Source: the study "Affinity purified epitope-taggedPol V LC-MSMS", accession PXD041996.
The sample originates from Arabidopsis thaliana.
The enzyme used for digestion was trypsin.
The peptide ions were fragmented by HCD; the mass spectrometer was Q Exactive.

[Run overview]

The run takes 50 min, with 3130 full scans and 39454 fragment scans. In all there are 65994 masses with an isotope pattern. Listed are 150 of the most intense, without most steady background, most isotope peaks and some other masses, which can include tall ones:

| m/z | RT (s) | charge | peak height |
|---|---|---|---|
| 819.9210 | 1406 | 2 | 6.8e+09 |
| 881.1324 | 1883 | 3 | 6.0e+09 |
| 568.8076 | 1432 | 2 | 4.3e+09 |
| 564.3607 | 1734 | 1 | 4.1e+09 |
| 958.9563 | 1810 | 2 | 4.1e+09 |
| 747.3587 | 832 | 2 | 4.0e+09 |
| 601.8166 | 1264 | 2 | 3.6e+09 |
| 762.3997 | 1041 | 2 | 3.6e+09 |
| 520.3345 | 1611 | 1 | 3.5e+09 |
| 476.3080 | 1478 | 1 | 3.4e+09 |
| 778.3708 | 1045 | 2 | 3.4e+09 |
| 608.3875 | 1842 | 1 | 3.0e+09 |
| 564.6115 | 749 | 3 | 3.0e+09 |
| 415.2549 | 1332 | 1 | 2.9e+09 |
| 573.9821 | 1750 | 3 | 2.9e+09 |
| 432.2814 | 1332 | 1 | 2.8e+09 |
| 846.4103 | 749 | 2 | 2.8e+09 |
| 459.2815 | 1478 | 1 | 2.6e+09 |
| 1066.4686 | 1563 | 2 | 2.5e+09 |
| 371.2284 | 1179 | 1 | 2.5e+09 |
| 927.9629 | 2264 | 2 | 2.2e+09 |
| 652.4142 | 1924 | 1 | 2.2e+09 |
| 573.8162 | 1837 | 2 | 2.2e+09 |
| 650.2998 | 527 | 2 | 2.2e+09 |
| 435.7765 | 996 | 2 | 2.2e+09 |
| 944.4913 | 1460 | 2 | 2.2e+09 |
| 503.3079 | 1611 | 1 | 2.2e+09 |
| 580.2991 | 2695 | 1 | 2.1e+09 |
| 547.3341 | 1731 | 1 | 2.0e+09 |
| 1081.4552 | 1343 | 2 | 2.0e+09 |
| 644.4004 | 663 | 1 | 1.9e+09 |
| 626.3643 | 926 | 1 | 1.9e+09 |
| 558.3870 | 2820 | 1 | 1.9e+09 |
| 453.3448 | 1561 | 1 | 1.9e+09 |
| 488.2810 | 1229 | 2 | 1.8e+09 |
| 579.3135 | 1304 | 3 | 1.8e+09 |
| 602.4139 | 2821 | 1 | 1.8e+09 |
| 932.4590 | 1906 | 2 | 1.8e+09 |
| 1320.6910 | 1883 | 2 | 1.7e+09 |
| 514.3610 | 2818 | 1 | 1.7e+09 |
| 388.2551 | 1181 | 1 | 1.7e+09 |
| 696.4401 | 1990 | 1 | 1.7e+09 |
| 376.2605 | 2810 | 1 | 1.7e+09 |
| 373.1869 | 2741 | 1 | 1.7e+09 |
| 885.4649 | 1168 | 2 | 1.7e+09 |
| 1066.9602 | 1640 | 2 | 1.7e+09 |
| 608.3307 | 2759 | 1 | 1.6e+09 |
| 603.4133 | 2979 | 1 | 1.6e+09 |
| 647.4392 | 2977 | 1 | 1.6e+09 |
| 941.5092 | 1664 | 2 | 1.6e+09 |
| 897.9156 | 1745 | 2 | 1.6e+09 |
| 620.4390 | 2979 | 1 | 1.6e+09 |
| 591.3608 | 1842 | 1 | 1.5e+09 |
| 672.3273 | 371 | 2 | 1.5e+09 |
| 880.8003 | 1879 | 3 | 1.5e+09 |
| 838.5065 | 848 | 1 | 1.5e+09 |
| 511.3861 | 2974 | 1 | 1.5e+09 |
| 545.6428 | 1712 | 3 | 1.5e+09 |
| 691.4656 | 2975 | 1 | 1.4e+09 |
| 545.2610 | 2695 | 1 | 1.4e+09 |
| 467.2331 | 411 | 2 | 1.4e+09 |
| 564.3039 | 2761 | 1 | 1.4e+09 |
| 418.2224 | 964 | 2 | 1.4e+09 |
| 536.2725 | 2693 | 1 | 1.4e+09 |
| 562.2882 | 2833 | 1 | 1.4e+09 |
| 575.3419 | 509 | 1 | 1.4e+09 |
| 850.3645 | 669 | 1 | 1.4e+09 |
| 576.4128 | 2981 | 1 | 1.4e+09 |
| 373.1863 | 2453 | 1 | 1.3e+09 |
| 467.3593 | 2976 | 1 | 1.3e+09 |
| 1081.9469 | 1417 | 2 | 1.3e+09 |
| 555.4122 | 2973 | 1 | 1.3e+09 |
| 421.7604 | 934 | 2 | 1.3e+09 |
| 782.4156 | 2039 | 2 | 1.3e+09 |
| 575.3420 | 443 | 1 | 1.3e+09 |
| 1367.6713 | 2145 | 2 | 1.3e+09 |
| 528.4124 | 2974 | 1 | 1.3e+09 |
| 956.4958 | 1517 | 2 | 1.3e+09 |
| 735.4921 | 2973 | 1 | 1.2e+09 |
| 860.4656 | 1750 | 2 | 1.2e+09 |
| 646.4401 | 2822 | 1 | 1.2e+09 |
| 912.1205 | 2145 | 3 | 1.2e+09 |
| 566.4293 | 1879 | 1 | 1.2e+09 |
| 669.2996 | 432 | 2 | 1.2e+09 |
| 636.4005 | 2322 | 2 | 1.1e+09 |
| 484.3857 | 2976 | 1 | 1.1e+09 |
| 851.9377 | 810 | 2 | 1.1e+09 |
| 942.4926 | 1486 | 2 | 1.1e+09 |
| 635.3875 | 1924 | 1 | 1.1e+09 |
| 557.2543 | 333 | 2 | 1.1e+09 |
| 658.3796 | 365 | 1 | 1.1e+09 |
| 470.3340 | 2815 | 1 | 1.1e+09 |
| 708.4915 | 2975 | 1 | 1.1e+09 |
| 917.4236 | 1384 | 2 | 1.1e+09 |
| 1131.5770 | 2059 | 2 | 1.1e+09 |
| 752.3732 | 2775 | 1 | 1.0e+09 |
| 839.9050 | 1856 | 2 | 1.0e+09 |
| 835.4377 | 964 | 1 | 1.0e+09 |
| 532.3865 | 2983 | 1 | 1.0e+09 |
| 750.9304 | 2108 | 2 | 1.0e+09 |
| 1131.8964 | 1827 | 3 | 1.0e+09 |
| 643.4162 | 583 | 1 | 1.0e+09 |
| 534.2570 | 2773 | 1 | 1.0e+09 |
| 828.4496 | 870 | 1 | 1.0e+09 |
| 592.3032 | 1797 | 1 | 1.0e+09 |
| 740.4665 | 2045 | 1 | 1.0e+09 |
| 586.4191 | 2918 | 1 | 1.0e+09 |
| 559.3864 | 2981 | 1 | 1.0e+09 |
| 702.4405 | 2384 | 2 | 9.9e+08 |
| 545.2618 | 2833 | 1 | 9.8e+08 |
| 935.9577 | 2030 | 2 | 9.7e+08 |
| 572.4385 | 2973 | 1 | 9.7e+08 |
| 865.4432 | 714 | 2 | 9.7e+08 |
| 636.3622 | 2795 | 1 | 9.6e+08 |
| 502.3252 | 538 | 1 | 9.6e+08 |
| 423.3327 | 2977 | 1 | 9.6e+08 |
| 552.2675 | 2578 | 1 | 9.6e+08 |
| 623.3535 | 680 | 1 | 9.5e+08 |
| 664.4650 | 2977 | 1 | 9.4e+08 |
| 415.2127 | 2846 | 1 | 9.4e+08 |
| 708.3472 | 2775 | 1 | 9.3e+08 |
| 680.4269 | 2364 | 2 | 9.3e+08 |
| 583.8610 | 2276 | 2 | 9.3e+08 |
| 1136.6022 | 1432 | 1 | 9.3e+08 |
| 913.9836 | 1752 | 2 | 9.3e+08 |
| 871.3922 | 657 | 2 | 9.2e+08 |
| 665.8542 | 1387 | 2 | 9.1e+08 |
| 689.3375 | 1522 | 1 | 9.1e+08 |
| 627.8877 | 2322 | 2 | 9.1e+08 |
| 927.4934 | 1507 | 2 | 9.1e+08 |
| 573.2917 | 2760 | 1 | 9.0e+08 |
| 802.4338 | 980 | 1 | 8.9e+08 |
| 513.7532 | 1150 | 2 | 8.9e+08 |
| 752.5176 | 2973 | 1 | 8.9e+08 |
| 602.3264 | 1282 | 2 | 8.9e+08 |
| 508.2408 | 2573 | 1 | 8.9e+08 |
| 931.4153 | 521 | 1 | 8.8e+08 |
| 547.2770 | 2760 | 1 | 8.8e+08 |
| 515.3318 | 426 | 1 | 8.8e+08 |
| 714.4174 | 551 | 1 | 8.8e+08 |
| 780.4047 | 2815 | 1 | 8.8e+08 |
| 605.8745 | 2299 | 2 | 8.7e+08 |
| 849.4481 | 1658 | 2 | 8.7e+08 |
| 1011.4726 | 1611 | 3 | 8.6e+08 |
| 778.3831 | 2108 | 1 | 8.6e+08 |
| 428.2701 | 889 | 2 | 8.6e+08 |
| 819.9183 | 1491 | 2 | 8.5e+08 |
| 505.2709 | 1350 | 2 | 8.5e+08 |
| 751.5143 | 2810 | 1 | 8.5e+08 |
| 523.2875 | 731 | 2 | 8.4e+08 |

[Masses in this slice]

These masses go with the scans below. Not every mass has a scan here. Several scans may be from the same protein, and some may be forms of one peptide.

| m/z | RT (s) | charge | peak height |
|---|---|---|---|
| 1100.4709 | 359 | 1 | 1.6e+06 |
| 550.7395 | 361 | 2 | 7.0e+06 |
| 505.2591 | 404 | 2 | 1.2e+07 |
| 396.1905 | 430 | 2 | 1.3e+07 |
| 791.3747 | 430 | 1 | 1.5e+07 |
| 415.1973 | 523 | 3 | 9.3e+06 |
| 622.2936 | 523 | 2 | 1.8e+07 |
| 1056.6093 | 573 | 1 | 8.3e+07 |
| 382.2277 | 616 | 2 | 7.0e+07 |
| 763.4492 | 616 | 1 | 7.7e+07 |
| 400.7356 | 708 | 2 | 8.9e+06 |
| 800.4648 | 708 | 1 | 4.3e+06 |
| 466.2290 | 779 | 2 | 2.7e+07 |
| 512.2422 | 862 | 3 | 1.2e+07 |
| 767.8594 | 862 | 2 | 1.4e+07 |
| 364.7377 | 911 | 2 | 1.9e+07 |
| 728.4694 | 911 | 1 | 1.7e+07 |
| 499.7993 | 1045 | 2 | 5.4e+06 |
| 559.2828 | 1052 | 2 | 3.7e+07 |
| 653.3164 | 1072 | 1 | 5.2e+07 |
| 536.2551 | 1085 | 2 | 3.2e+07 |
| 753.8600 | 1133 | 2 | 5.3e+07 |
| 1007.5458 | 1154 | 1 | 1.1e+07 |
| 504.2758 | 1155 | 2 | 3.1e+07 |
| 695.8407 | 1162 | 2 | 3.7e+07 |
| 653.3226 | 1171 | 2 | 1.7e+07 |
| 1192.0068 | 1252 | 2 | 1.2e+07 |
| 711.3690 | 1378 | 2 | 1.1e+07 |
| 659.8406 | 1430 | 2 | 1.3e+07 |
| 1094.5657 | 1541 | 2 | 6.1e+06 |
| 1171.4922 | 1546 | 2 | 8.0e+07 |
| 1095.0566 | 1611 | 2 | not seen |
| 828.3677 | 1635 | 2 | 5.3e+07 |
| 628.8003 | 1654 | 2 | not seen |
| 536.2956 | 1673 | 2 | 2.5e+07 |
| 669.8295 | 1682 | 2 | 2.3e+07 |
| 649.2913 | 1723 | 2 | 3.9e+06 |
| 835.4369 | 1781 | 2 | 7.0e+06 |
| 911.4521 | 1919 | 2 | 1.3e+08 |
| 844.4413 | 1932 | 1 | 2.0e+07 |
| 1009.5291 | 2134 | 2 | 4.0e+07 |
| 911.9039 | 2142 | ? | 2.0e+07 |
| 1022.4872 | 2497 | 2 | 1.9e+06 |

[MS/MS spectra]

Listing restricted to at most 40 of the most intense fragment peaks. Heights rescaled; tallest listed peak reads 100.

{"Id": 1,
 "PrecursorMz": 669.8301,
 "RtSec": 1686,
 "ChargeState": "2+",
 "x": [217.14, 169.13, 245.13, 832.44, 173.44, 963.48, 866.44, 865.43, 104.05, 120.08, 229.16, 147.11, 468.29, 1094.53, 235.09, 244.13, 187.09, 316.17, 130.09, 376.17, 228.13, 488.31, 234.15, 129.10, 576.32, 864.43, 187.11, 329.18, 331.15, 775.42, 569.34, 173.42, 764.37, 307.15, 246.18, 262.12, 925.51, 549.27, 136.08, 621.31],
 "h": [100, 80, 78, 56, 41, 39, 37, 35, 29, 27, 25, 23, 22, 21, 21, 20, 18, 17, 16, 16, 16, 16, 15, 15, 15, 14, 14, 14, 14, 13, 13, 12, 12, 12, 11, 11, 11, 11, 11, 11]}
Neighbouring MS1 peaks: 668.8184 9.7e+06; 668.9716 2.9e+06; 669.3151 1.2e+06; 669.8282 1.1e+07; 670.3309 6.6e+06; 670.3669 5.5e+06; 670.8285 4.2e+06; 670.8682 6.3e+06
Sequence: LMMMGTADEIVK
Conf.: 99%
Also possible: none found
Fragment annotation: y1 (147.11); y2 (246.18); y4 (488.31); y7 (775.42); y8 (832.44); y9 (963.48); y10 (1094.53); b2 (245.13); b3 (376.17); y1-H2O (129.10); y1-NH3 (130.09); y2-NH3 (229.16); a2 (217.14); imm(M) (104.05)

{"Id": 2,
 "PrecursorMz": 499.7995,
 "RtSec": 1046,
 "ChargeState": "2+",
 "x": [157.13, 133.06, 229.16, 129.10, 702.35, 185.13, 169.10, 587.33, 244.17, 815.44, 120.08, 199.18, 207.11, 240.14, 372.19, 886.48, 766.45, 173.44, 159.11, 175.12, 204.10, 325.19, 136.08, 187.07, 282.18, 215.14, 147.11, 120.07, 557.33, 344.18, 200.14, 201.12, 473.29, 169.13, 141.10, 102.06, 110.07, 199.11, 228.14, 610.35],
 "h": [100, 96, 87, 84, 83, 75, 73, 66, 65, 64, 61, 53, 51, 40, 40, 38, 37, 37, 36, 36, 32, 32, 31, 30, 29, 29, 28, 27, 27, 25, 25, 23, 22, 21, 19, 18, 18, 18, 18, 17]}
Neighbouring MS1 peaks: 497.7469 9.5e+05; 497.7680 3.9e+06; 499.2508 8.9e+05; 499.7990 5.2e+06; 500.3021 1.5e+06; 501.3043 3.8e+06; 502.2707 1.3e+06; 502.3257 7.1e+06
Sequence: IAEKPLNLT
Conf.: 98%
Also possible: none found
Fragment annotation: y1 (120.07); y5 (557.33); b2 (185.13); b7 (766.45); y1-H2O (102.06); y2-H2O (215.14); a2 (157.13)

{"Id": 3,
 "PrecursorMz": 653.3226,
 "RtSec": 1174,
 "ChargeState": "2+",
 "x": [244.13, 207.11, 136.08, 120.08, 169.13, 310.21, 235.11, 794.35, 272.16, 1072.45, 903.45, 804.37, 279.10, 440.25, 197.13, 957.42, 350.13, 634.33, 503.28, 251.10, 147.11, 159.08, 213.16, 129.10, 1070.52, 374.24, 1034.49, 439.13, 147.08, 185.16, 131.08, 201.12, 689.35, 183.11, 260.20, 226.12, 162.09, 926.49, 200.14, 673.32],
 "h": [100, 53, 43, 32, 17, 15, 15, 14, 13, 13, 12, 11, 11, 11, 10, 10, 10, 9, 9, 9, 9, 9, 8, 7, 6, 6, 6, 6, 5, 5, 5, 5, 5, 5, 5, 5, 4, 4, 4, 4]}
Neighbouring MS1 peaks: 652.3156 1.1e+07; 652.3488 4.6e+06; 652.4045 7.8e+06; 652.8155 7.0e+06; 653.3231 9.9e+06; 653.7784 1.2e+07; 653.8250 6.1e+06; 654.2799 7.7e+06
Sequence: SALMVDADQVEK
Conf.: 90%
Also possible: none found
Fragment annotation: y1 (147.11); y4 (503.28); y6 (689.35); y7 (804.37); y8 (903.45); y9 (1034.49); b2 (159.08); b3 (272.16); y1-H2O (129.10); a2 (131.08)
Likely interfering peptide: AYDYC(+57.02)MENLK, charge 2, m/z 653.78; its peaks: b2 (235.11); y2 (260.20); b3 (350.13); y3 (374.24); y5 (634.33); y6 (794.35); y7 (957.42); y8 (1072.45)

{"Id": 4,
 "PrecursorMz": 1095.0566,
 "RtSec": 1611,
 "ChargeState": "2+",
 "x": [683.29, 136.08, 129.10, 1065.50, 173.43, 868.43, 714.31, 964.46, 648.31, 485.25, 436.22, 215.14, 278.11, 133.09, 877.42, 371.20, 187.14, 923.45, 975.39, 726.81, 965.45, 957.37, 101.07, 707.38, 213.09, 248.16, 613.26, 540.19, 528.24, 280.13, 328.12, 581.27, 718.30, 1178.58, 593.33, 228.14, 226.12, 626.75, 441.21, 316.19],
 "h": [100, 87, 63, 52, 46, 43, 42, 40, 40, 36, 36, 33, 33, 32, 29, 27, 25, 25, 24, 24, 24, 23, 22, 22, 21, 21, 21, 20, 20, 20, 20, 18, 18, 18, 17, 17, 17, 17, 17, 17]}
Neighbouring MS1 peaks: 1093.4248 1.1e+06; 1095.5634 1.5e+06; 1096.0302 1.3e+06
Sequence: IKPDPDN(+0.98)GTITITDTGIGMTK
Conf.: 70%
Also possible: none found
Fragment annotation: y2 (248.16); y4 (436.22); y7 (707.38); y9 (923.45); y17++ (868.43); y1-H2O (129.10); y19-H2O++ (965.45)

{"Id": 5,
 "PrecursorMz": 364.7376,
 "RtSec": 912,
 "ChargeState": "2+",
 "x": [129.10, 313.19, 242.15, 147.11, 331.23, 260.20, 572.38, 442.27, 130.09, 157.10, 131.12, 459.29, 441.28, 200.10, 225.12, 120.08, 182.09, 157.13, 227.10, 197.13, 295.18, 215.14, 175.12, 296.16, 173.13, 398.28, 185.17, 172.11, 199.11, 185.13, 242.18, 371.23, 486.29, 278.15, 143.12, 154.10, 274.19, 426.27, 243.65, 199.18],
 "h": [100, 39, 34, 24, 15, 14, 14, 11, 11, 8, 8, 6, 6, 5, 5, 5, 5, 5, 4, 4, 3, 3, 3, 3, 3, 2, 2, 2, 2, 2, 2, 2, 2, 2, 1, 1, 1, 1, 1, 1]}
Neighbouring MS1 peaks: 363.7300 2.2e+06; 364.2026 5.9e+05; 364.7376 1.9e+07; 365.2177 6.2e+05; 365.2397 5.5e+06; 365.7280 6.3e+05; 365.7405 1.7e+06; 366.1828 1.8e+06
Sequence: GVLQAIK
Conf.: 95%
Also possible: none found
Fragment annotation: y1 (147.11); y2 (260.20); y3 (331.23); y4 (459.29); y5 (572.38); b2 (157.10); y1-NH3 (130.09); y4-H2O (441.28); y4-NH3 (442.27); a2 (129.10); a3 (242.18); AI-CO internal (157.13); QA-CO internal (172.11); AI internal (185.13); QA internal (200.10); LQ internal (242.15); LQA internal (313.19); LQAI internal (426.27)

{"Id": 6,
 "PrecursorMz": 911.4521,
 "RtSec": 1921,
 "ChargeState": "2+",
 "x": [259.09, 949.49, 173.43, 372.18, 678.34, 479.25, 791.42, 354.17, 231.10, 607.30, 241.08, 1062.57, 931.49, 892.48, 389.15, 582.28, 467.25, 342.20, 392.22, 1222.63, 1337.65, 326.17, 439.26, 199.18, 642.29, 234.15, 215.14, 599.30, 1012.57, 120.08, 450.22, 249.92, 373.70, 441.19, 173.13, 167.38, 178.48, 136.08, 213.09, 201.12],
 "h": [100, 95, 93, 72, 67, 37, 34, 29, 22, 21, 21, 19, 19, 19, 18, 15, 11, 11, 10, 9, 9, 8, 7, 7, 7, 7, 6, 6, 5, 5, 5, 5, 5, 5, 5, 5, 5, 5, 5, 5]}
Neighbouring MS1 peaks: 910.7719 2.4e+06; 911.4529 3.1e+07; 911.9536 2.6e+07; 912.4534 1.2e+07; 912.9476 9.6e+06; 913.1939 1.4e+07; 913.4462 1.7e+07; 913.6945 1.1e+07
Sequence: EELIDC(+57.02)LGTIAQSGTSK
Conf.: 99%
Also possible: none found
Fragment annotation: y2 (234.15); y4 (392.22); y5 (479.25); y6 (607.30); y7 (678.34); y8 (791.42); y9 (892.48); y10 (949.49); y11 (1062.57); y12 (1222.63); y13 (1337.65); b2 (259.09); b3 (372.18); y10-H2O (931.49); b2-H2O (241.08); b3-H2O (354.17); b4-H2O (467.25); b5-H2O (582.28); a2 (231.10); TI internal (215.14); LID internal (342.20); IDC(+57.02) internal (389.15)

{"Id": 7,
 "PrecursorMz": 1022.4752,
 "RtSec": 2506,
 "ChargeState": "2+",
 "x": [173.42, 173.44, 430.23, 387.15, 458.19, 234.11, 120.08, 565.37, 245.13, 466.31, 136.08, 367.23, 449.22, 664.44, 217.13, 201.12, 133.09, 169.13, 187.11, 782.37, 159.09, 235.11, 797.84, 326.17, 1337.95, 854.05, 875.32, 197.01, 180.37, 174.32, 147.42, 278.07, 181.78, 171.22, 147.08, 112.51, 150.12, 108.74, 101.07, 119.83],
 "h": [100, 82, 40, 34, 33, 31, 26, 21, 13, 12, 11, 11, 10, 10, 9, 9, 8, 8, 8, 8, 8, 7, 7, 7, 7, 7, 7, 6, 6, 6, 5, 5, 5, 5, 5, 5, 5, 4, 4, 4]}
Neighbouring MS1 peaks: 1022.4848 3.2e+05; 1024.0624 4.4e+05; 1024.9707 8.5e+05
Sequence: unassigned

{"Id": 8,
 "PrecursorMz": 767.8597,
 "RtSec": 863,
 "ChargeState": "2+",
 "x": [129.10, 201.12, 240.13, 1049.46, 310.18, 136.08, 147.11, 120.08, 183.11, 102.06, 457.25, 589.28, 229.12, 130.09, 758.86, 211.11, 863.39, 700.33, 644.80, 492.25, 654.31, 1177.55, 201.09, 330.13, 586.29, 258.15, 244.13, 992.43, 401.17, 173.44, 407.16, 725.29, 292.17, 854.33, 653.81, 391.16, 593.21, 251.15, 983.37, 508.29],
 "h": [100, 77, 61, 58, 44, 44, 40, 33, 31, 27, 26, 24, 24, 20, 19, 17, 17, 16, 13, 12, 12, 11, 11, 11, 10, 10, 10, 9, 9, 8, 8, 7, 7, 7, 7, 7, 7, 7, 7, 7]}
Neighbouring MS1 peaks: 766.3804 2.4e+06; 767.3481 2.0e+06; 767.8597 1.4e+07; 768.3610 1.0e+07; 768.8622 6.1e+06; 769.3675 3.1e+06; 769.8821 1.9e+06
Sequence: EVEKGEYNEFYK
Conf.: 99%
Also possible: none found
Fragment annotation: y1 (147.11); y2 (310.18); y3 (457.25); y4 (586.29); y5 (700.33); y6 (863.39); y7 (992.43); y8 (1049.46); y9 (1177.55); y9++ (589.28); y10++ (653.81); b2 (229.12); y1-H2O (129.10); y1-NH3 (130.09); y2-H2O (292.17); y10-H2O++ (644.80); b2-H2O (211.11); b6-H2O (654.31); a1 (102.06); a2 (201.12); precursor-H2O++ (758.86); EK-H2O internal (240.13); EK internal (258.15); NEF internal (391.16); EYN internal (407.16); imm(F) (120.08); imm(Y) (136.08)

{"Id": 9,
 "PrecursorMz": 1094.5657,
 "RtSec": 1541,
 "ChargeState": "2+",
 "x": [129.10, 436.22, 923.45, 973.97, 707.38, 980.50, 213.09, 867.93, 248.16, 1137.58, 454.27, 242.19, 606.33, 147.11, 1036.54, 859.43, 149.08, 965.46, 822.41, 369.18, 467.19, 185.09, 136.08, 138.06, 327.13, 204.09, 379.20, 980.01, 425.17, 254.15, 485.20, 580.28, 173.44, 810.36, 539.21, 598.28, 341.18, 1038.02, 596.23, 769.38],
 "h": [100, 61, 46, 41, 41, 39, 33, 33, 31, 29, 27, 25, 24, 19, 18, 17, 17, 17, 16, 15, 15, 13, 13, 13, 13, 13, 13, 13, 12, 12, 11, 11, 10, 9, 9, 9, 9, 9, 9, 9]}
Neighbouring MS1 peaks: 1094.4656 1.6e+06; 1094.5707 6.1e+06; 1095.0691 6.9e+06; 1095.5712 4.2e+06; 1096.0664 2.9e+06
Sequence: IKPDPDNGTITITDTGIGMTK
Conf.: 99%
Also possible: none found
Fragment annotation: y1 (147.11); y2 (248.16); y3 (379.20); y4 (436.22); y6 (606.33); y7 (707.38); y8 (822.41); y9 (923.45); y10 (1036.54); y11 (1137.58); y17++ (867.93); y19++ (973.97); y20++ (1038.02); b2 (242.19); b4 (454.27); y1-H2O (129.10); y17-NH3++ (859.43); y19-NH3++ (965.46); PD-CO internal (185.09); PD internal (213.09); PDN internal (327.13); KPD internal (341.18); PDPD internal (425.17); PDNGT internal (485.20); PDPDN internal (539.21); PDPDNG internal (596.23); PDNGTI internal (598.28)

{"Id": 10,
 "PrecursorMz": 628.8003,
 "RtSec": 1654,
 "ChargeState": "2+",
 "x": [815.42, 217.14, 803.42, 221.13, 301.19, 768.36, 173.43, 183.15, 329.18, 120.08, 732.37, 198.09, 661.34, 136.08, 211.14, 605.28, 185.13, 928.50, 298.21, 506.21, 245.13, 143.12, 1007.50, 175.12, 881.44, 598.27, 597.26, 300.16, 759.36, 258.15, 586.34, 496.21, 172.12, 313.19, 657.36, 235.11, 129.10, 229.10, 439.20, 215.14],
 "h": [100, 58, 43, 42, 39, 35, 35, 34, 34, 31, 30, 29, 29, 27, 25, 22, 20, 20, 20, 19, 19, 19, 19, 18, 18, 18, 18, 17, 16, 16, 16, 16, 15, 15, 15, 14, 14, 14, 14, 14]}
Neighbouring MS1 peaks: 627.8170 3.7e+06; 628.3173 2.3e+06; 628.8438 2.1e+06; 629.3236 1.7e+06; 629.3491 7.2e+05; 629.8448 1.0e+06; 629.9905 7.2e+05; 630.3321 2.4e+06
Sequence: unidentified

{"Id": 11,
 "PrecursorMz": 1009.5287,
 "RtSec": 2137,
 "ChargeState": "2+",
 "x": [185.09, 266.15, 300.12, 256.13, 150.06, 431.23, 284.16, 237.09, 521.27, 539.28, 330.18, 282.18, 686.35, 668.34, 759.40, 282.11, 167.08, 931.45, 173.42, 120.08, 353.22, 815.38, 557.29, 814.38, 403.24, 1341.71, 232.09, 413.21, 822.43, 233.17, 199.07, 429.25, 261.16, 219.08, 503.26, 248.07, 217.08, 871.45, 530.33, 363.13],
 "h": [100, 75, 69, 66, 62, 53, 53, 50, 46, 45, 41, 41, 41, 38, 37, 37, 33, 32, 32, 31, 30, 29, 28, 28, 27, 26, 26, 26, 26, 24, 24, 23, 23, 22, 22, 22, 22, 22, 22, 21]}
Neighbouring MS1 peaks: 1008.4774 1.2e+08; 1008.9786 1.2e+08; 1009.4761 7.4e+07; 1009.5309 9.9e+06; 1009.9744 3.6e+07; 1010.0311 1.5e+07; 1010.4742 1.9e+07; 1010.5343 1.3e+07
Sequence: FLSVTEPSLLGDGGDLEIR
Conf.: 90%
Also possible: none found
Fragment annotation: y4 (530.33); y7 (759.40); y9 (931.45); y13 (1341.71); b2 (261.16); b3-H2O (330.18); b4-H2O (429.25); a2 (233.17); imm(F) (120.08)

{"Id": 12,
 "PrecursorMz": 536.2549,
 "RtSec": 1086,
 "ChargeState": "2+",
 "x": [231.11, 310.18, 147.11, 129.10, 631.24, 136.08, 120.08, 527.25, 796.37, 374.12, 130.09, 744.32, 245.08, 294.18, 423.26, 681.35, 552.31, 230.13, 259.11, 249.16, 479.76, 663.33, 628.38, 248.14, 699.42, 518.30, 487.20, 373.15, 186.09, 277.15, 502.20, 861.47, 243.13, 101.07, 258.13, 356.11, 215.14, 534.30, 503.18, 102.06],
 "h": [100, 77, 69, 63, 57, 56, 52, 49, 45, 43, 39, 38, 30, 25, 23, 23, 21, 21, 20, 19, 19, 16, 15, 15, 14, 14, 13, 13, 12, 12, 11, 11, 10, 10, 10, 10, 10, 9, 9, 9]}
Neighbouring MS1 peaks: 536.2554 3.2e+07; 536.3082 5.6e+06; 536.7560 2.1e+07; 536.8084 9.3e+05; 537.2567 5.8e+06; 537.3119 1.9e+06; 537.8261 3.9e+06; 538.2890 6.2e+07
Sequence: QFDEELYK
Conf.: 99%
Also possible: none found
Fragment annotation: y1 (147.11); y2 (310.18); y3 (423.26); y4 (552.31); y5 (681.35); y6 (796.37); y1-H2O (129.10); y1-NH3 (130.09); y4-H2O (534.30); y5-H2O (663.33); b2-H2O (258.13); b2-NH3 (259.11); b3-H2O (373.15); b4-H2O (502.20); b4-NH3 (503.18); b5-H2O (631.24); b6-H2O (744.32); a1 (101.07); a2 (248.14); precursor-H2O++ (527.25); EL-CO internal (215.14); EL internal (243.13); DE internal (245.08); LY-CO internal (249.16); LY internal (277.15); DEE-H2O internal (356.11); DEE internal (374.12); DEEL internal (487.20); imm(E) (102.06); imm(F) (120.08); imm(Y) (136.08)

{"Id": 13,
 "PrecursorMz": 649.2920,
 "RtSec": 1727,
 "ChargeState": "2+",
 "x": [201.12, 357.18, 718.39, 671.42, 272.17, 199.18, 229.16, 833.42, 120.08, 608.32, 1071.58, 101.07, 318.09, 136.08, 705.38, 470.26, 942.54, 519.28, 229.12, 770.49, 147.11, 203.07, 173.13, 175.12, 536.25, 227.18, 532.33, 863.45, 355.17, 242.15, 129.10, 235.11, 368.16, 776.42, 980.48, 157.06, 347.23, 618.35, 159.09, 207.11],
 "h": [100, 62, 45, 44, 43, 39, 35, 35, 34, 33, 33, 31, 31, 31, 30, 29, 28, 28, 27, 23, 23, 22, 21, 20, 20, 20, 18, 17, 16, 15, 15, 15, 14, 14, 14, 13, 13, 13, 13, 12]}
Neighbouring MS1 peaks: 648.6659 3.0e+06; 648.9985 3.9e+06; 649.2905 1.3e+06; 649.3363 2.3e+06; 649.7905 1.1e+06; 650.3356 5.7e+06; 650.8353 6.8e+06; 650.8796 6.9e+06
Sequence: SDDFDGELFPR
Conf.: 99%
Also possible: none found
Fragment annotation: y1 (175.12); y2 (272.17); y4 (532.33); y6 (718.39); y7 (833.42); y8 (980.48); b2 (203.07); b3 (318.09); imm(F) (120.08)

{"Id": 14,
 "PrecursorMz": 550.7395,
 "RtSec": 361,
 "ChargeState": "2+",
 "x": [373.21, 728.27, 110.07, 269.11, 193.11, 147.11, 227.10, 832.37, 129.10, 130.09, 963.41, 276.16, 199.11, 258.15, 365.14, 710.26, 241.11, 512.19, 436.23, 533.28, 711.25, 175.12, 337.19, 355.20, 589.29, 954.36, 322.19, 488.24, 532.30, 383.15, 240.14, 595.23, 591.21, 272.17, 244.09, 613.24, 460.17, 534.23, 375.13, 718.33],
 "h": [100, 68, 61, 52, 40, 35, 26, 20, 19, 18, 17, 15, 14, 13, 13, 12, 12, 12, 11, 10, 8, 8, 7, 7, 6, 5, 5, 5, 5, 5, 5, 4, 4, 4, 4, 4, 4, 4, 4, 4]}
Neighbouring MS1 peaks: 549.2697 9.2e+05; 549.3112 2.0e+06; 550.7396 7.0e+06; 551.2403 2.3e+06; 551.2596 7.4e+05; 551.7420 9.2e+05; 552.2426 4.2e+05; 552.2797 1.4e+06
Sequence: HMNETDPEK
Conf.: 99%
Also possible: none found
Fragment annotation: y1 (147.11); y2 (276.16); y3 (373.21); y4 (488.24); y5 (589.29); y6 (718.33); y7 (832.37); y8 (963.41); b2 (269.11); b3 (383.15); b4 (512.19); b5 (613.24); b6 (728.27); b8 (954.36); y1-H2O (129.10); y1-NH3 (130.09); y2-H2O (258.15); y3-H2O (355.20); b3-H2O (365.14); b5-H2O (595.23); b6-H2O (710.26); b6-NH3 (711.25); a2 (241.11); PE-CO internal (199.11); PE internal (227.10); NE internal (244.09); MNE internal (375.13); NETD internal (460.17); imm(H) (110.07)

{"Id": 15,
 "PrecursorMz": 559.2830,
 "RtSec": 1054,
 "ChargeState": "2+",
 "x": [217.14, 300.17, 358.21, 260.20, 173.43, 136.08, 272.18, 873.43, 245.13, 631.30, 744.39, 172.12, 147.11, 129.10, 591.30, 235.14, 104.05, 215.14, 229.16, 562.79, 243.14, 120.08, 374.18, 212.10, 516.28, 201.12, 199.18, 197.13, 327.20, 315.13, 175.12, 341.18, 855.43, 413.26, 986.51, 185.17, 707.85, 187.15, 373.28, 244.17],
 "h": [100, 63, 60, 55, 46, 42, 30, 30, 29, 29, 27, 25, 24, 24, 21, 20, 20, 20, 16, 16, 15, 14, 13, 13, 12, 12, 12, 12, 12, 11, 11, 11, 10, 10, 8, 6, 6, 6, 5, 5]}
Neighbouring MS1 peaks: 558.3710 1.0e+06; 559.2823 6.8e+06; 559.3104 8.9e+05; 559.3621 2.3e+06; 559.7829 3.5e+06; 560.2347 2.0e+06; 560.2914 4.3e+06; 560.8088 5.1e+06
Sequence: MLELDGTPNK
Conf.: 99%
Also possible: none found
Fragment annotation: y1 (147.11); y3 (358.21); y5 (516.28); y6 (631.30); y7 (744.39); y8 (873.43); y9 (986.51); b2 (245.13); b3 (374.18); y1-H2O (129.10); y3-NH3 (341.18); y8-H2O (855.43); a2 (217.14); PN internal (212.10); LE-CO internal (215.14); LE internal (243.14); imm(M) (104.05)

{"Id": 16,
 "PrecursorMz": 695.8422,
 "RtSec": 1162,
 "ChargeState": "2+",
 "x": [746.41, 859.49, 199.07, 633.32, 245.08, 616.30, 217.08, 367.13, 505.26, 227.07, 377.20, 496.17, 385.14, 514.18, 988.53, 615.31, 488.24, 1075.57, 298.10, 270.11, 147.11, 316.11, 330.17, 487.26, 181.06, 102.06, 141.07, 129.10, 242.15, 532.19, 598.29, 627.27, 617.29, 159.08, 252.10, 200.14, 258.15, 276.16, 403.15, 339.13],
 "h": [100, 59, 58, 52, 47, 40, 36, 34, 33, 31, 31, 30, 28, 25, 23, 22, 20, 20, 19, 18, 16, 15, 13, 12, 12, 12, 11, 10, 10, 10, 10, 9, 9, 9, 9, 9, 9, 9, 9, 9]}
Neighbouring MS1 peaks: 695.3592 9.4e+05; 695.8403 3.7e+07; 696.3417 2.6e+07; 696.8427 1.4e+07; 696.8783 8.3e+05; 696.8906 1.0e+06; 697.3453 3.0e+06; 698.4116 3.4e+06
Sequence: EDASEIIQQTEK
Conf.: 99%
Also possible: none found
Fragment annotation: y1 (147.11); y2 (276.16); y3 (377.20); y4 (505.26); y5 (633.32); y6 (746.41); y7 (859.49); y8 (988.53); y9 (1075.57); b2 (245.08); b3 (316.11); b4 (403.15); b5 (532.19); y1-H2O (129.10); y2-H2O (258.15); y4-NH3 (488.24); y5-H2O (615.31); y5-NH3 (616.30); b2-H2O (227.07); b3-H2O (298.10); b4-H2O (385.14); b5-H2O (514.18); b6-H2O (627.27); a1 (102.06); a2 (217.08); AS-H2O internal (141.07); AS internal (159.08); IQ internal (242.15); SEI internal (330.17)

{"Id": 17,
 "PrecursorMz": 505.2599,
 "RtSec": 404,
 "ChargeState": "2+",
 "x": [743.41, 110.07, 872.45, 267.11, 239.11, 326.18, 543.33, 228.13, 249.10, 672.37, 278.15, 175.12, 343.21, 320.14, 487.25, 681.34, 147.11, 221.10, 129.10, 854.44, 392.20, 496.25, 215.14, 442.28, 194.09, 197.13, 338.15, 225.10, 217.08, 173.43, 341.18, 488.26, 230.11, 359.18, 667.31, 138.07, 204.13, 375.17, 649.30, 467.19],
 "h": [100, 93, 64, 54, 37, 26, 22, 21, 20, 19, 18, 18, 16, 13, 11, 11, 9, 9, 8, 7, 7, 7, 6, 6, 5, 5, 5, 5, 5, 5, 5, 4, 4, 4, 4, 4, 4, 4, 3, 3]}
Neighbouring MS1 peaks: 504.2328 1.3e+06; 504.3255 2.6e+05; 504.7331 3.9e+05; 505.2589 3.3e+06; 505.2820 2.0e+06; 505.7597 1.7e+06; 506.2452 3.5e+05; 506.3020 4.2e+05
Sequence: HEAETVPAR
Conf.: 99%
Also possible: none found
Fragment annotation: y1 (175.12); y3 (343.21); y4 (442.28); y5 (543.33); y6 (672.37); y7 (743.41); y8 (872.45); b2 (267.11); b3 (338.15); b4 (467.19); b6 (667.31); y3-NH3 (326.18); y8-H2O (854.44); b2-H2O (249.10); b3-H2O (320.14); b6-H2O (649.30); a2 (239.11); precursor-H2O++ (496.25); VP internal (197.13); imm(H) (110.07)

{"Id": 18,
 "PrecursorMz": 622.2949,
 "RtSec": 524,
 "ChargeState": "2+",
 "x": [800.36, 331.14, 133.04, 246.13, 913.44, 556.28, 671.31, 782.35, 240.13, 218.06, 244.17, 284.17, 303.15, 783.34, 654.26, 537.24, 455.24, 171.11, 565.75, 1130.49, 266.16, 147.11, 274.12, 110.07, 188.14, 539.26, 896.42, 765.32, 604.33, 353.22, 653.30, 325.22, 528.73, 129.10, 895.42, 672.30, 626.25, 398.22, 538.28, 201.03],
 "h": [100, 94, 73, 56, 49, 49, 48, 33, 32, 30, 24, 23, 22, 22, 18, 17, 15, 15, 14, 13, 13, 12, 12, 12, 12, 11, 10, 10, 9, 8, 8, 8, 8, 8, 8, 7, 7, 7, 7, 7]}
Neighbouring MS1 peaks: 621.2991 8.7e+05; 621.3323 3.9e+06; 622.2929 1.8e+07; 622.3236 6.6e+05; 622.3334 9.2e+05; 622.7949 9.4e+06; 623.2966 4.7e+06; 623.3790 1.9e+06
Sequence: LGC(+57.02)IEDTGNHK
Conf.: 99%
Also possible: none found
Fragment annotation: y1 (147.11); y2 (284.17); y3 (398.22); y4 (455.24); y5 (556.28); y6 (671.31); y7 (800.36); y8 (913.44); y9++ (537.24); y10 (1130.49); y10++ (565.75); b2 (171.11); b3 (331.14); y1-H2O (129.10); y2-H2O (266.16); y5-H2O (538.28); y5-NH3 (539.26); y6-H2O (653.30); y7-H2O (782.35); y7-NH3 (783.34); y8-H2O (895.42); y8-NH3 (896.42); y9-NH3++ (528.73); a3 (303.15); GC(+57.02) internal (218.06); C(+57.02)I-CO internal (246.13); C(+57.02)I internal (274.12); imm(H) (110.07); imm(C(cam)) (133.04)

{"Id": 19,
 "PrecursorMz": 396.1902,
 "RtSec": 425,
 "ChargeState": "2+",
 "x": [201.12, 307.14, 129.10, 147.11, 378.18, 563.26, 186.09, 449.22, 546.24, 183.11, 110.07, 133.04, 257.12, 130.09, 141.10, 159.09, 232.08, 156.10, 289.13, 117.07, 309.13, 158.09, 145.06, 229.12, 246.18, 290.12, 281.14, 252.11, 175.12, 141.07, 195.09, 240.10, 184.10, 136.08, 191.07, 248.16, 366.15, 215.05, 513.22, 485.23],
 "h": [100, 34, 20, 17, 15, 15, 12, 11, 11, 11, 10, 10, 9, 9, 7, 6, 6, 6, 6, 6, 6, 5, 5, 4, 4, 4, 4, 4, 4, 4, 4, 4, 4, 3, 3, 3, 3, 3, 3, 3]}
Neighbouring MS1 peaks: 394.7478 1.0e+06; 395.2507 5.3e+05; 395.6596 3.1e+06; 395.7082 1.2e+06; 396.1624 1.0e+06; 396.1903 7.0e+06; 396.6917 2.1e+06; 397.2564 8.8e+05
Sequence: DLNAAC(+57.02)K
Conf.: 99%
Also possible: none found
Fragment annotation: y1 (147.11); y2 (307.14); y3 (378.18); y4 (449.22); y5 (563.26); b2 (229.12); y1-H2O (129.10); y1-NH3 (130.09); y2-H2O (289.13); y2-NH3 (290.12); y5-NH3 (546.24); a2 (201.12); NA-CO internal (158.09); NA internal (186.09); AC(+57.02) internal (232.08); NAA internal (257.12); imm(C(cam)) (133.04)

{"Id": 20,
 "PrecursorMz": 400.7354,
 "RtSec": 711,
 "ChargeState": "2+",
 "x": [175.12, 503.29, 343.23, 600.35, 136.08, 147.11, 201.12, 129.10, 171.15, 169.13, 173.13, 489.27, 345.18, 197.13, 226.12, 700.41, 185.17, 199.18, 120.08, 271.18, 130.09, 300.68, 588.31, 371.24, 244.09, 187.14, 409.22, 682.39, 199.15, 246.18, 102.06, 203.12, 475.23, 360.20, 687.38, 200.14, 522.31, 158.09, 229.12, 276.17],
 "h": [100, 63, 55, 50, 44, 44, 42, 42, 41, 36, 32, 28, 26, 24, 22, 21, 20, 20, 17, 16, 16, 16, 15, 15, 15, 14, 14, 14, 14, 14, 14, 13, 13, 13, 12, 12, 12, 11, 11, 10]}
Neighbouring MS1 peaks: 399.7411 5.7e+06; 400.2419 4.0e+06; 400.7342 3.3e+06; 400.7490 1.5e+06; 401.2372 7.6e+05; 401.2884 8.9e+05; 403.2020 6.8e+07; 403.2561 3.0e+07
Sequence: LSPSQLR
Conf.: 95%
Also possible: none found
Fragment annotation: y1 (175.12); y4 (503.29); y5 (600.35); y5++ (300.68); y6 (687.38); b2 (201.12); y1-NH3 (158.09); y2-NH3 (271.18); a2 (173.13)

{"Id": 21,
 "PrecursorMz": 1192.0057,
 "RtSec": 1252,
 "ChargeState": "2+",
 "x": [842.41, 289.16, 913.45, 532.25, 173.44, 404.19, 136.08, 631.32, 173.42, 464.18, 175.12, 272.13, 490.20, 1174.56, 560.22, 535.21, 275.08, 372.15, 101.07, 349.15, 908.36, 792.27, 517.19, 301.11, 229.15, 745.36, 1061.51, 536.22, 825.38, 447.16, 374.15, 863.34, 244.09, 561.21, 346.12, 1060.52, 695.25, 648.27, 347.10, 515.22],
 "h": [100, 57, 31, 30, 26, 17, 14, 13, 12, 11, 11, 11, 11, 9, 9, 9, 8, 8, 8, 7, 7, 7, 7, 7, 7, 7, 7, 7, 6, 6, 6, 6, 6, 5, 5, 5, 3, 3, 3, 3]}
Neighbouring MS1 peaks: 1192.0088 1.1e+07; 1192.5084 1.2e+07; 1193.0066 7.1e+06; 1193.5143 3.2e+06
Sequence: YGQDAC(+57.02)NVGDEGGFAPNVQDNR
Conf.: 99%
Also possible: none found
Fragment annotation: y1 (175.12); y2 (289.16); y3 (404.19); y4 (532.25); y5 (631.32); y6 (745.36); y7 (842.41); y8 (913.45); y9 (1060.52); y11 (1174.56); b3 (349.15); b4 (464.18); b6 (695.25); b8 (908.36); y2-NH3 (272.13); y4-NH3 (515.22); y7-NH3 (825.38); b4-NH3 (447.16); b7-NH3 (792.27); QD internal (244.09); C(+57.02)N internal (275.08); GQD internal (301.11); AC(+57.02)N internal (346.12); DAC(+57.02) internal (347.10); GQDA internal (372.15); C(+57.02)NV internal (374.15); imm(Q) (101.07); imm(Y) (136.08)

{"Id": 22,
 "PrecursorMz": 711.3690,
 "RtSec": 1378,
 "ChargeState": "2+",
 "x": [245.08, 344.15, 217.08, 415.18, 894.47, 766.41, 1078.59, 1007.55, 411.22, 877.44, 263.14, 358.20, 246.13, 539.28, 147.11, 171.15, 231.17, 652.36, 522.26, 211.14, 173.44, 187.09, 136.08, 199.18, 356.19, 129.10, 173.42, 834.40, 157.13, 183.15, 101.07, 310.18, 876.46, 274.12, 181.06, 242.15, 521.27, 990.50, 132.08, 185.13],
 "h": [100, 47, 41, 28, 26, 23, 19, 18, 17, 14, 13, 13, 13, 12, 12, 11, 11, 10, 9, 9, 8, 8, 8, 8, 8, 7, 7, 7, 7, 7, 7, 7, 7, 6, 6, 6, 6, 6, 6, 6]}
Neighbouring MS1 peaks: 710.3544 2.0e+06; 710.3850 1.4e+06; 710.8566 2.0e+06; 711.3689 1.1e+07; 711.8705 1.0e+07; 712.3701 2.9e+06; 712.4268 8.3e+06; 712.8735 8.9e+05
Sequence: DEVAIQNLQTYK
Conf.: 99%
Also possible: none found
Fragment annotation: y1 (147.11); y2 (310.18); y3 (411.22); y4 (539.28); y6 (766.41); y7 (894.47); y8 (1007.55); y9 (1078.59); b2 (245.08); b3 (344.15); b4 (415.18); y1-H2O (129.10); y4-H2O (521.27); y4-NH3 (522.26); y7-H2O (876.46); y7-NH3 (877.44); a2 (217.08); AI-CO internal (157.13); AI internal (185.13); IQ internal (242.15); IQN internal (356.19); imm(Q) (101.07); imm(Y) (136.08)

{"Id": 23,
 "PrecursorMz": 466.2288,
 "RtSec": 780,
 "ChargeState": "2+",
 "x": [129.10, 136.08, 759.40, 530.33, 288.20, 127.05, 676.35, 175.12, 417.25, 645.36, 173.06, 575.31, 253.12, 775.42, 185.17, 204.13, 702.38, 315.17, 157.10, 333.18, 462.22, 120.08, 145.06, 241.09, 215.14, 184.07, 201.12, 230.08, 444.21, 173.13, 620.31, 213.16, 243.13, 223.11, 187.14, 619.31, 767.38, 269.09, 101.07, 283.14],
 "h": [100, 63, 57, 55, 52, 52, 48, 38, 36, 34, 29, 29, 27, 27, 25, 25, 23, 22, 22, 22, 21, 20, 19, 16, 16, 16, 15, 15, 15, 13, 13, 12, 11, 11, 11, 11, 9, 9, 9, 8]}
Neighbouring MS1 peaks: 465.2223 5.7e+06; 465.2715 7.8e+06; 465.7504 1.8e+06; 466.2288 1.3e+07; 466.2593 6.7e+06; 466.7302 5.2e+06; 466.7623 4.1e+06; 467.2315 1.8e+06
Sequence: GDGGDLEIR
Conf.: 99%
Also possible: none found
Fragment annotation: y1 (175.12); y2 (288.20); y3 (417.25); y4 (530.33); y5 (645.36); y6 (702.38); y7 (759.40); b2 (173.06); b3 (230.08); b4-H2O (269.09); a2 (145.06)

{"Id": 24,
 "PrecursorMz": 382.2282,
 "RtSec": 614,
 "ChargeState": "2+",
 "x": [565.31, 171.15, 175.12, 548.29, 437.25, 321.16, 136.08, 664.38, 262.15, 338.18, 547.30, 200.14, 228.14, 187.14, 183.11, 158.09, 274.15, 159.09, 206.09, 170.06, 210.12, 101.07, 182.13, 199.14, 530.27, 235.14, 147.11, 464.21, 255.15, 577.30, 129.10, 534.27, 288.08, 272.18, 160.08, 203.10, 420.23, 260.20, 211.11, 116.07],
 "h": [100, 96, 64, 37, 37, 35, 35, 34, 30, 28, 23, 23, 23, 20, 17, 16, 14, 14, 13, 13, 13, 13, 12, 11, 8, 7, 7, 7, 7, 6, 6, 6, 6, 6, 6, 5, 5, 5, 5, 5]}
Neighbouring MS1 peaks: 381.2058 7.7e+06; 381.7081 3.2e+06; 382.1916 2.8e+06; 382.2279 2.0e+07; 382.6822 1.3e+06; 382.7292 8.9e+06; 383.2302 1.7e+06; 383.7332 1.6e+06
Sequence: VGAVVYR
Conf.: 90%
Also possible: none found
Fragment annotation: y1 (175.12); y2 (338.18); y3 (437.25); y6 (664.38); b3 (228.14); y1-NH3 (158.09); y2-NH3 (321.16); y3-NH3 (420.23); b3-H2O (210.12); a2 (129.10); a3 (200.14); imm(Y) (136.08)

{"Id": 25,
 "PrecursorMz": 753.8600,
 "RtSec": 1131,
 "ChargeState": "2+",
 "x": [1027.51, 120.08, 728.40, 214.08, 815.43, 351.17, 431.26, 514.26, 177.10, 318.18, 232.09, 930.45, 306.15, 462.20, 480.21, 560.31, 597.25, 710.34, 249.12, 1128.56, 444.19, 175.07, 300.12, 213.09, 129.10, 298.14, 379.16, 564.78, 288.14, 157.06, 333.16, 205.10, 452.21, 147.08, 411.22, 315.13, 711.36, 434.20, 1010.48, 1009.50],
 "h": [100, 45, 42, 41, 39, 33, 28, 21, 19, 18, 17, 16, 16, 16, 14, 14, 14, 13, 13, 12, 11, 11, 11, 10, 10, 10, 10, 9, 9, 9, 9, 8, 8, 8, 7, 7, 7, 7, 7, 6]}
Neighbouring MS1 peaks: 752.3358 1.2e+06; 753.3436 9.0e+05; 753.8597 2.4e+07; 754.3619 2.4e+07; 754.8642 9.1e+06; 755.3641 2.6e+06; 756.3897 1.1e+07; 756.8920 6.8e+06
Sequence: SSGFTPDSPAELGNK
Conf.: 99%
Also possible: none found
Fragment annotation: y3 (318.18); y4 (431.26); y5 (560.31); y7 (728.40); y8 (815.43); y9 (930.45); y10 (1027.51); y10++ (514.26); y11 (1128.56); y11++ (564.78); y14++ (710.34); b2 (175.07); b3 (232.09); b4 (379.16); b5 (480.21); y1-H2O (129.10); y10-H2O (1009.50); y10-NH3 (1010.48); b2-H2O (157.06); b3-H2O (214.08); b5-H2O (462.20); a2 (147.08); a4 (351.17); a5 (452.21); GF-CO internal (177.10); GF internal (205.10); PD internal (213.09); FT internal (249.12); GFT-H2O internal (288.14); PAE internal (298.14); PDS internal (300.12); GFT internal (306.15); PAEL internal (411.22); PDSPAE internal (597.25); imm(F) (120.08)

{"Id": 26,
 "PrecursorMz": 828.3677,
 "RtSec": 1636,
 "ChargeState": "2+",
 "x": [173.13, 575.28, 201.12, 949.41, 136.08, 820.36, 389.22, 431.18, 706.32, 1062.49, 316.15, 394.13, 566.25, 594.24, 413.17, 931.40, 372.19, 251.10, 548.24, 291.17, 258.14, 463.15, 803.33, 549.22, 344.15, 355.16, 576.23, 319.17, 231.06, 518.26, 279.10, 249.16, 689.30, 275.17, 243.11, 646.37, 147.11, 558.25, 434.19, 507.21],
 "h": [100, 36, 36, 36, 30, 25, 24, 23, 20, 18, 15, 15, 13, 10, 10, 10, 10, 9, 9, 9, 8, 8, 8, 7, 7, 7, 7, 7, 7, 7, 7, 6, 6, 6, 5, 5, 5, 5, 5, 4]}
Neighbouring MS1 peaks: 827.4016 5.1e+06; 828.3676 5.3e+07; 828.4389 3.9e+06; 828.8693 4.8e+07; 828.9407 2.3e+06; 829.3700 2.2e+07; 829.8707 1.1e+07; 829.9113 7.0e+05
Sequence: SLDDYIENMGENQK
Conf.: 99%
Also possible: none found
Fragment annotation: y1 (147.11); y2 (275.17); y3 (389.22); y4 (518.26); y5 (575.28); y6 (706.32); y7 (820.36); y8 (949.41); y9 (1062.49); b2 (201.12); b3 (316.15); b4 (431.18); b5 (594.24); y2-NH3 (258.14); y3-NH3 (372.19); y5-NH3 (558.25); y6-NH3 (689.30); y7-NH3 (803.33); y8-H2O (931.40); b4-H2O (413.17); b5-H2O (576.23); a2 (173.13); a5 (566.25); DD internal (231.06); NQ internal (243.11); DY-CO internal (251.10); DY internal (279.10); LDD internal (344.15); DDY internal (394.13); LDDY internal (507.21); imm(Y) (136.08)

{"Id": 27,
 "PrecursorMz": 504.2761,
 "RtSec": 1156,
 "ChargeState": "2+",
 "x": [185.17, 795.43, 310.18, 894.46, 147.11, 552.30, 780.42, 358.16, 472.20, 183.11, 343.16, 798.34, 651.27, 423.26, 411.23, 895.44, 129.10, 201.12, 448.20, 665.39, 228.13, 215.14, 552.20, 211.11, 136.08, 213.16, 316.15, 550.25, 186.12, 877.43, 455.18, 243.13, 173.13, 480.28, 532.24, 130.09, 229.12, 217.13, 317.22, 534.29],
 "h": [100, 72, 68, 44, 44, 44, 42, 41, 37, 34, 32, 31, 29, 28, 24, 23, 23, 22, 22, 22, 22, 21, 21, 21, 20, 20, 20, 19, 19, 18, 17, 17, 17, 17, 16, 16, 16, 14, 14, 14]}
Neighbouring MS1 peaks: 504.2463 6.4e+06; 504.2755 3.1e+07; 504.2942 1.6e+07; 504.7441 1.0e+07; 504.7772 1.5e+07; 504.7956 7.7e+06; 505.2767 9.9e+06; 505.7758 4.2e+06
Sequence: LNDIEIYK
Conf.: 99%
Also possible: none found
Fragment annotation: y1 (147.11); y2 (310.18); y3 (423.26); y4 (552.30); y5 (665.39); y6 (780.42); y7 (894.46); b2 (228.13); b3 (343.16); y1-H2O (129.10); y1-NH3 (130.09); y4-H2O (534.29); y7-NH3 (877.43); b2-NH3 (211.11); DIE internal (358.16); NDIE internal (472.20); imm(Y) (136.08)

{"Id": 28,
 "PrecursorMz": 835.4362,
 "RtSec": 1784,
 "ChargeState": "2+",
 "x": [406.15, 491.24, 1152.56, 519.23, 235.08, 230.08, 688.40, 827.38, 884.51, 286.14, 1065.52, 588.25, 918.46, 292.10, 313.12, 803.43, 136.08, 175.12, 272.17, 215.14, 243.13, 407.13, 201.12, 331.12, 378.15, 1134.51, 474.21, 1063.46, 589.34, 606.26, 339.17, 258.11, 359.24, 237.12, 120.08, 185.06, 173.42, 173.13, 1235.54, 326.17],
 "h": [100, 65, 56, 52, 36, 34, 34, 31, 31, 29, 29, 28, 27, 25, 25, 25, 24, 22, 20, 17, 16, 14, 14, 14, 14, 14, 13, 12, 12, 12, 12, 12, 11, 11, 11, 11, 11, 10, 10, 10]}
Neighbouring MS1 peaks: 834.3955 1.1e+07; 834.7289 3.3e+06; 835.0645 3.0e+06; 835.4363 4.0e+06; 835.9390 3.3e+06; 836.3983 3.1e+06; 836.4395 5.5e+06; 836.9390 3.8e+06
Sequence: ADVIEEEPVEIEGIK
Conf.: 30%
Also possible: QNAAITARNTTQQPR, 5%
More than one sequence is compatible with the scan.
Fragment annotation (best match): y6 (688.40); y8 (884.51); b3 (286.14)

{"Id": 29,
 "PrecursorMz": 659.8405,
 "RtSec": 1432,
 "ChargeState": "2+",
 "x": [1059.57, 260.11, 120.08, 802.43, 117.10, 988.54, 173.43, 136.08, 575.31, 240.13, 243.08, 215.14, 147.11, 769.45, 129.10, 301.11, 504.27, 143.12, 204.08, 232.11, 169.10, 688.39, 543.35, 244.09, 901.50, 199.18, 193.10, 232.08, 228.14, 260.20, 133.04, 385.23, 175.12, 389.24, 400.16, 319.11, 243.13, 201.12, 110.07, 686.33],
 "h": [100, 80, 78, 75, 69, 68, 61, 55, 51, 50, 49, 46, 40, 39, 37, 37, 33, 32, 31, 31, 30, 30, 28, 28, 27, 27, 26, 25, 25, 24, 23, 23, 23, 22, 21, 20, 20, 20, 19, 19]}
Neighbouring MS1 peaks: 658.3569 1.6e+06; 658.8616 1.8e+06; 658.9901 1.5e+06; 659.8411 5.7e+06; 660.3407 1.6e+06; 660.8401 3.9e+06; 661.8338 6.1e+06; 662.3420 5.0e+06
Sequence: VC(+57.02)ASVNLADELK
Conf.: 99%
Also possible: none found
Fragment annotation: y1 (147.11); y2 (260.20); y3 (389.24); y4 (504.27); y5 (575.31); y6 (688.39); y7 (802.43); y8 (901.50); y9 (988.54); y10 (1059.57); b2 (260.11); y1-H2O (129.10); b4-H2O (400.16); a2 (232.11); C(+57.02)AS internal (319.11); imm(C(cam)) (133.04)

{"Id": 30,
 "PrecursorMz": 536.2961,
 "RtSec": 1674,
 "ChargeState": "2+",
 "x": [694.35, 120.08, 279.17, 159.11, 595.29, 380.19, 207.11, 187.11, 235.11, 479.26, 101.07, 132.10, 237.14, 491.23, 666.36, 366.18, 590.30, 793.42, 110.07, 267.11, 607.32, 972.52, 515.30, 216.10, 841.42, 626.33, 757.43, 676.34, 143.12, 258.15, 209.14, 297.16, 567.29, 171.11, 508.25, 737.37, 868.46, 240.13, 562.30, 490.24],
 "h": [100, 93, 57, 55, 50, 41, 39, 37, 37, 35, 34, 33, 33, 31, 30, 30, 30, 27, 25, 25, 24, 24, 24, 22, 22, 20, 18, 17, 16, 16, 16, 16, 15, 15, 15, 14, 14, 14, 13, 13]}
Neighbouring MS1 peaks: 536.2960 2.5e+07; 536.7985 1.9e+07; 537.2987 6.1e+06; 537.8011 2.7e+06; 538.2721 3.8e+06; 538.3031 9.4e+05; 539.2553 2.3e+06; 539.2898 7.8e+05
Sequence: VSQLEHVFI
Conf.: 99%
Also possible: none found
Fragment annotation: y1 (132.10); y2 (279.17); y4 (515.30); y6 (757.43); y8 (972.52); b2 (187.11); b6 (694.35); b7 (793.42); y5-H2O (626.33); y7-NH3 (868.46); b3-H2O (297.16); b6-H2O (676.34); a2 (159.11); a6 (666.36); HV-CO internal (209.14); SQ internal (216.10); HV internal (237.14); EH internal (267.11); EHV internal (366.18); LEH internal (380.19); LEHV internal (479.26); QLEH internal (508.25); imm(Q) (101.07); imm(H) (110.07); imm(F) (120.08)

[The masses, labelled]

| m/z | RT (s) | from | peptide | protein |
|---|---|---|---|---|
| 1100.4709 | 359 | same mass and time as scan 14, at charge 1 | HMNETDPEK | Complex 1 LYR protein domain-containing protein (Q9LUU1) |
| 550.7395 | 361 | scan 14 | HMNETDPEK | Complex 1 LYR protein domain-containing protein (Q9LUU1) |
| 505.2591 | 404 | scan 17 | HEAETVPAR | APS4 |
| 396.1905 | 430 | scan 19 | DLNAAC(+57.02)K | HSP90-5 |
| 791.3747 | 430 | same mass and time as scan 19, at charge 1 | DLNAAC(+57.02)K | HSP90-5 |
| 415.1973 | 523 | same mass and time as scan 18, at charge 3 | LGC(+57.02)IEDTGNHK | HSP90-5 |
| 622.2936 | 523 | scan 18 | LGC(+57.02)IEDTGNHK | HSP90-5 |
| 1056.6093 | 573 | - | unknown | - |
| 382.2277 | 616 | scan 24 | VGAVVYR | DHHA1 domain protein (F4HRG2) |
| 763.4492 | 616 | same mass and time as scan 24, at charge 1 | VGAVVYR | DHHA1 domain protein (F4HRG2) |
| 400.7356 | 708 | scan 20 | LSPSQLR | APS4 |
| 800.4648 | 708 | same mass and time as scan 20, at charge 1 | LSPSQLR | APS4 |
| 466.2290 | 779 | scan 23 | GDGGDLEIR | HSP90-5 |
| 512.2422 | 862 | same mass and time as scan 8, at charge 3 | EVEKGEYNEFYK | HSP90-5 |
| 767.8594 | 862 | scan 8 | EVEKGEYNEFYK | HSP90-5 |
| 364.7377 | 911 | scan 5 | GVLQAIK | ENO1 (or a close relative) |
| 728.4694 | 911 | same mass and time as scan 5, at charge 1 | GVLQAIK | ENO1 (or a close relative) |
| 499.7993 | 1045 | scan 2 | IAEKPLNLT | OEP24B (or a close relative) |
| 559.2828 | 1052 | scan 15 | MLELDGTPNK | ENO1 |
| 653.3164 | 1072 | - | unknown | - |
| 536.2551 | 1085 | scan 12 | QFDEELYK | At5g27470 |
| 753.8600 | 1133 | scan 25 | SSGFTPDSPAELGNK | HSP90-5 |
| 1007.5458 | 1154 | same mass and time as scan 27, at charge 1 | LNDIEIYK | APS4 (or a close relative) |
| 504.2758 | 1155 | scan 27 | LNDIEIYK | APS4 (or a close relative) |
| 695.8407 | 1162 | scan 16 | EDASEIIQQTEK | At5g27470 |
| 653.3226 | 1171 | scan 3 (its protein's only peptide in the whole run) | SALMVDADQVEK | RPL31 (rests on one peptide) |
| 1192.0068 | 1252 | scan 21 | YGQDAC(+57.02)NVGDEGGFAPNVQDNR | ENO1 |
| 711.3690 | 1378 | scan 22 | DEVAIQNLQTYK | HSP90-5 |
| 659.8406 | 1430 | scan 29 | VC(+57.02)ASVNLADELK | OEP24B |
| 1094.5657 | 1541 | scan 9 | IKPDPDNGTITITDTGIGMTK | HSP90-5 |
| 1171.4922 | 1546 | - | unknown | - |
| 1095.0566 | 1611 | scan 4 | IKPDPDN(+0.98)GTITITDTGIGMTK (uncertain) | HSP90-5, if the peptide is right |
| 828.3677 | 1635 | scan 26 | SLDDYIENMGENQK | HSP90-5 |
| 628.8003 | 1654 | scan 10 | unknown | - |
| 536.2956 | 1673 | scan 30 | VSQLEHVFI | SMD3B (or a close relative) |
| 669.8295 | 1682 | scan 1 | LMMMGTADEIVK | UBP6 (or a close relative) |
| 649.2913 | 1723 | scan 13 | SDDFDGELFPR | HSP90-5 (or a close relative) |
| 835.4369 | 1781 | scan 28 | ADVIEEEPVEIEGIK (only a guess) | XRN3, if the peptide is right |
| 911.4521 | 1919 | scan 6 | EELIDC(+57.02)LGTIAQSGTSK | HSP90-5 |
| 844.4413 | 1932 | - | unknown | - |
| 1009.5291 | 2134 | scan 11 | FLSVTEPSLLGDGGDLEIR | HSP90-5 |
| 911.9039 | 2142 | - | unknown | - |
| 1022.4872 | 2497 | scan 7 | unknown | - |

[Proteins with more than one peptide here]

- Scans 2 and 29: 2 peptides of Outer envelope pore protein 24B, chloroplastic (OEP24B, Q8H0Y1). These scans cover residues 80-88 and 188-199 of its 213 residues. 1 of the peptides could also come from a close relative.
- Scans 5, 15 and 21: 3 peptides of Enolase 1, chloroplastic (ENO1, Q9C9C4). These scans cover residues 108-114, 139-148 and 245-266 of its 477 residues. 1 of the peptides could also come from a close relative.
- Scans 6, 8, 9, 11, 13, 18, 19, 22, 23, 25 and 26: 11 peptides of Heat shock protein 90-5, chloroplastic (HSP90-5, Q9SIF2). These scans cover residues 120-176, 342-353, 411-421, 490-500, 519-532, 569-580, 686-692 and 714-728 of its 780 residues. 1 of the peptides could also come from a close relative. Scan 4 may belong here too.
- Scans 12 and 16: 2 peptides of Serine--tRNA ligase, cytoplasmic (At5g27470, Q39230). These scans cover residues 71-82 and 218-225 of its 451 residues.
- Scans 17, 20 and 27: 3 peptides of ATP sulfurylase 4, chloroplastic (APS4, Q9S7D8). These scans cover residues 76-84, 169-176 and 230-236 of its 469 residues. 1 of the peptides could also come from a close relative.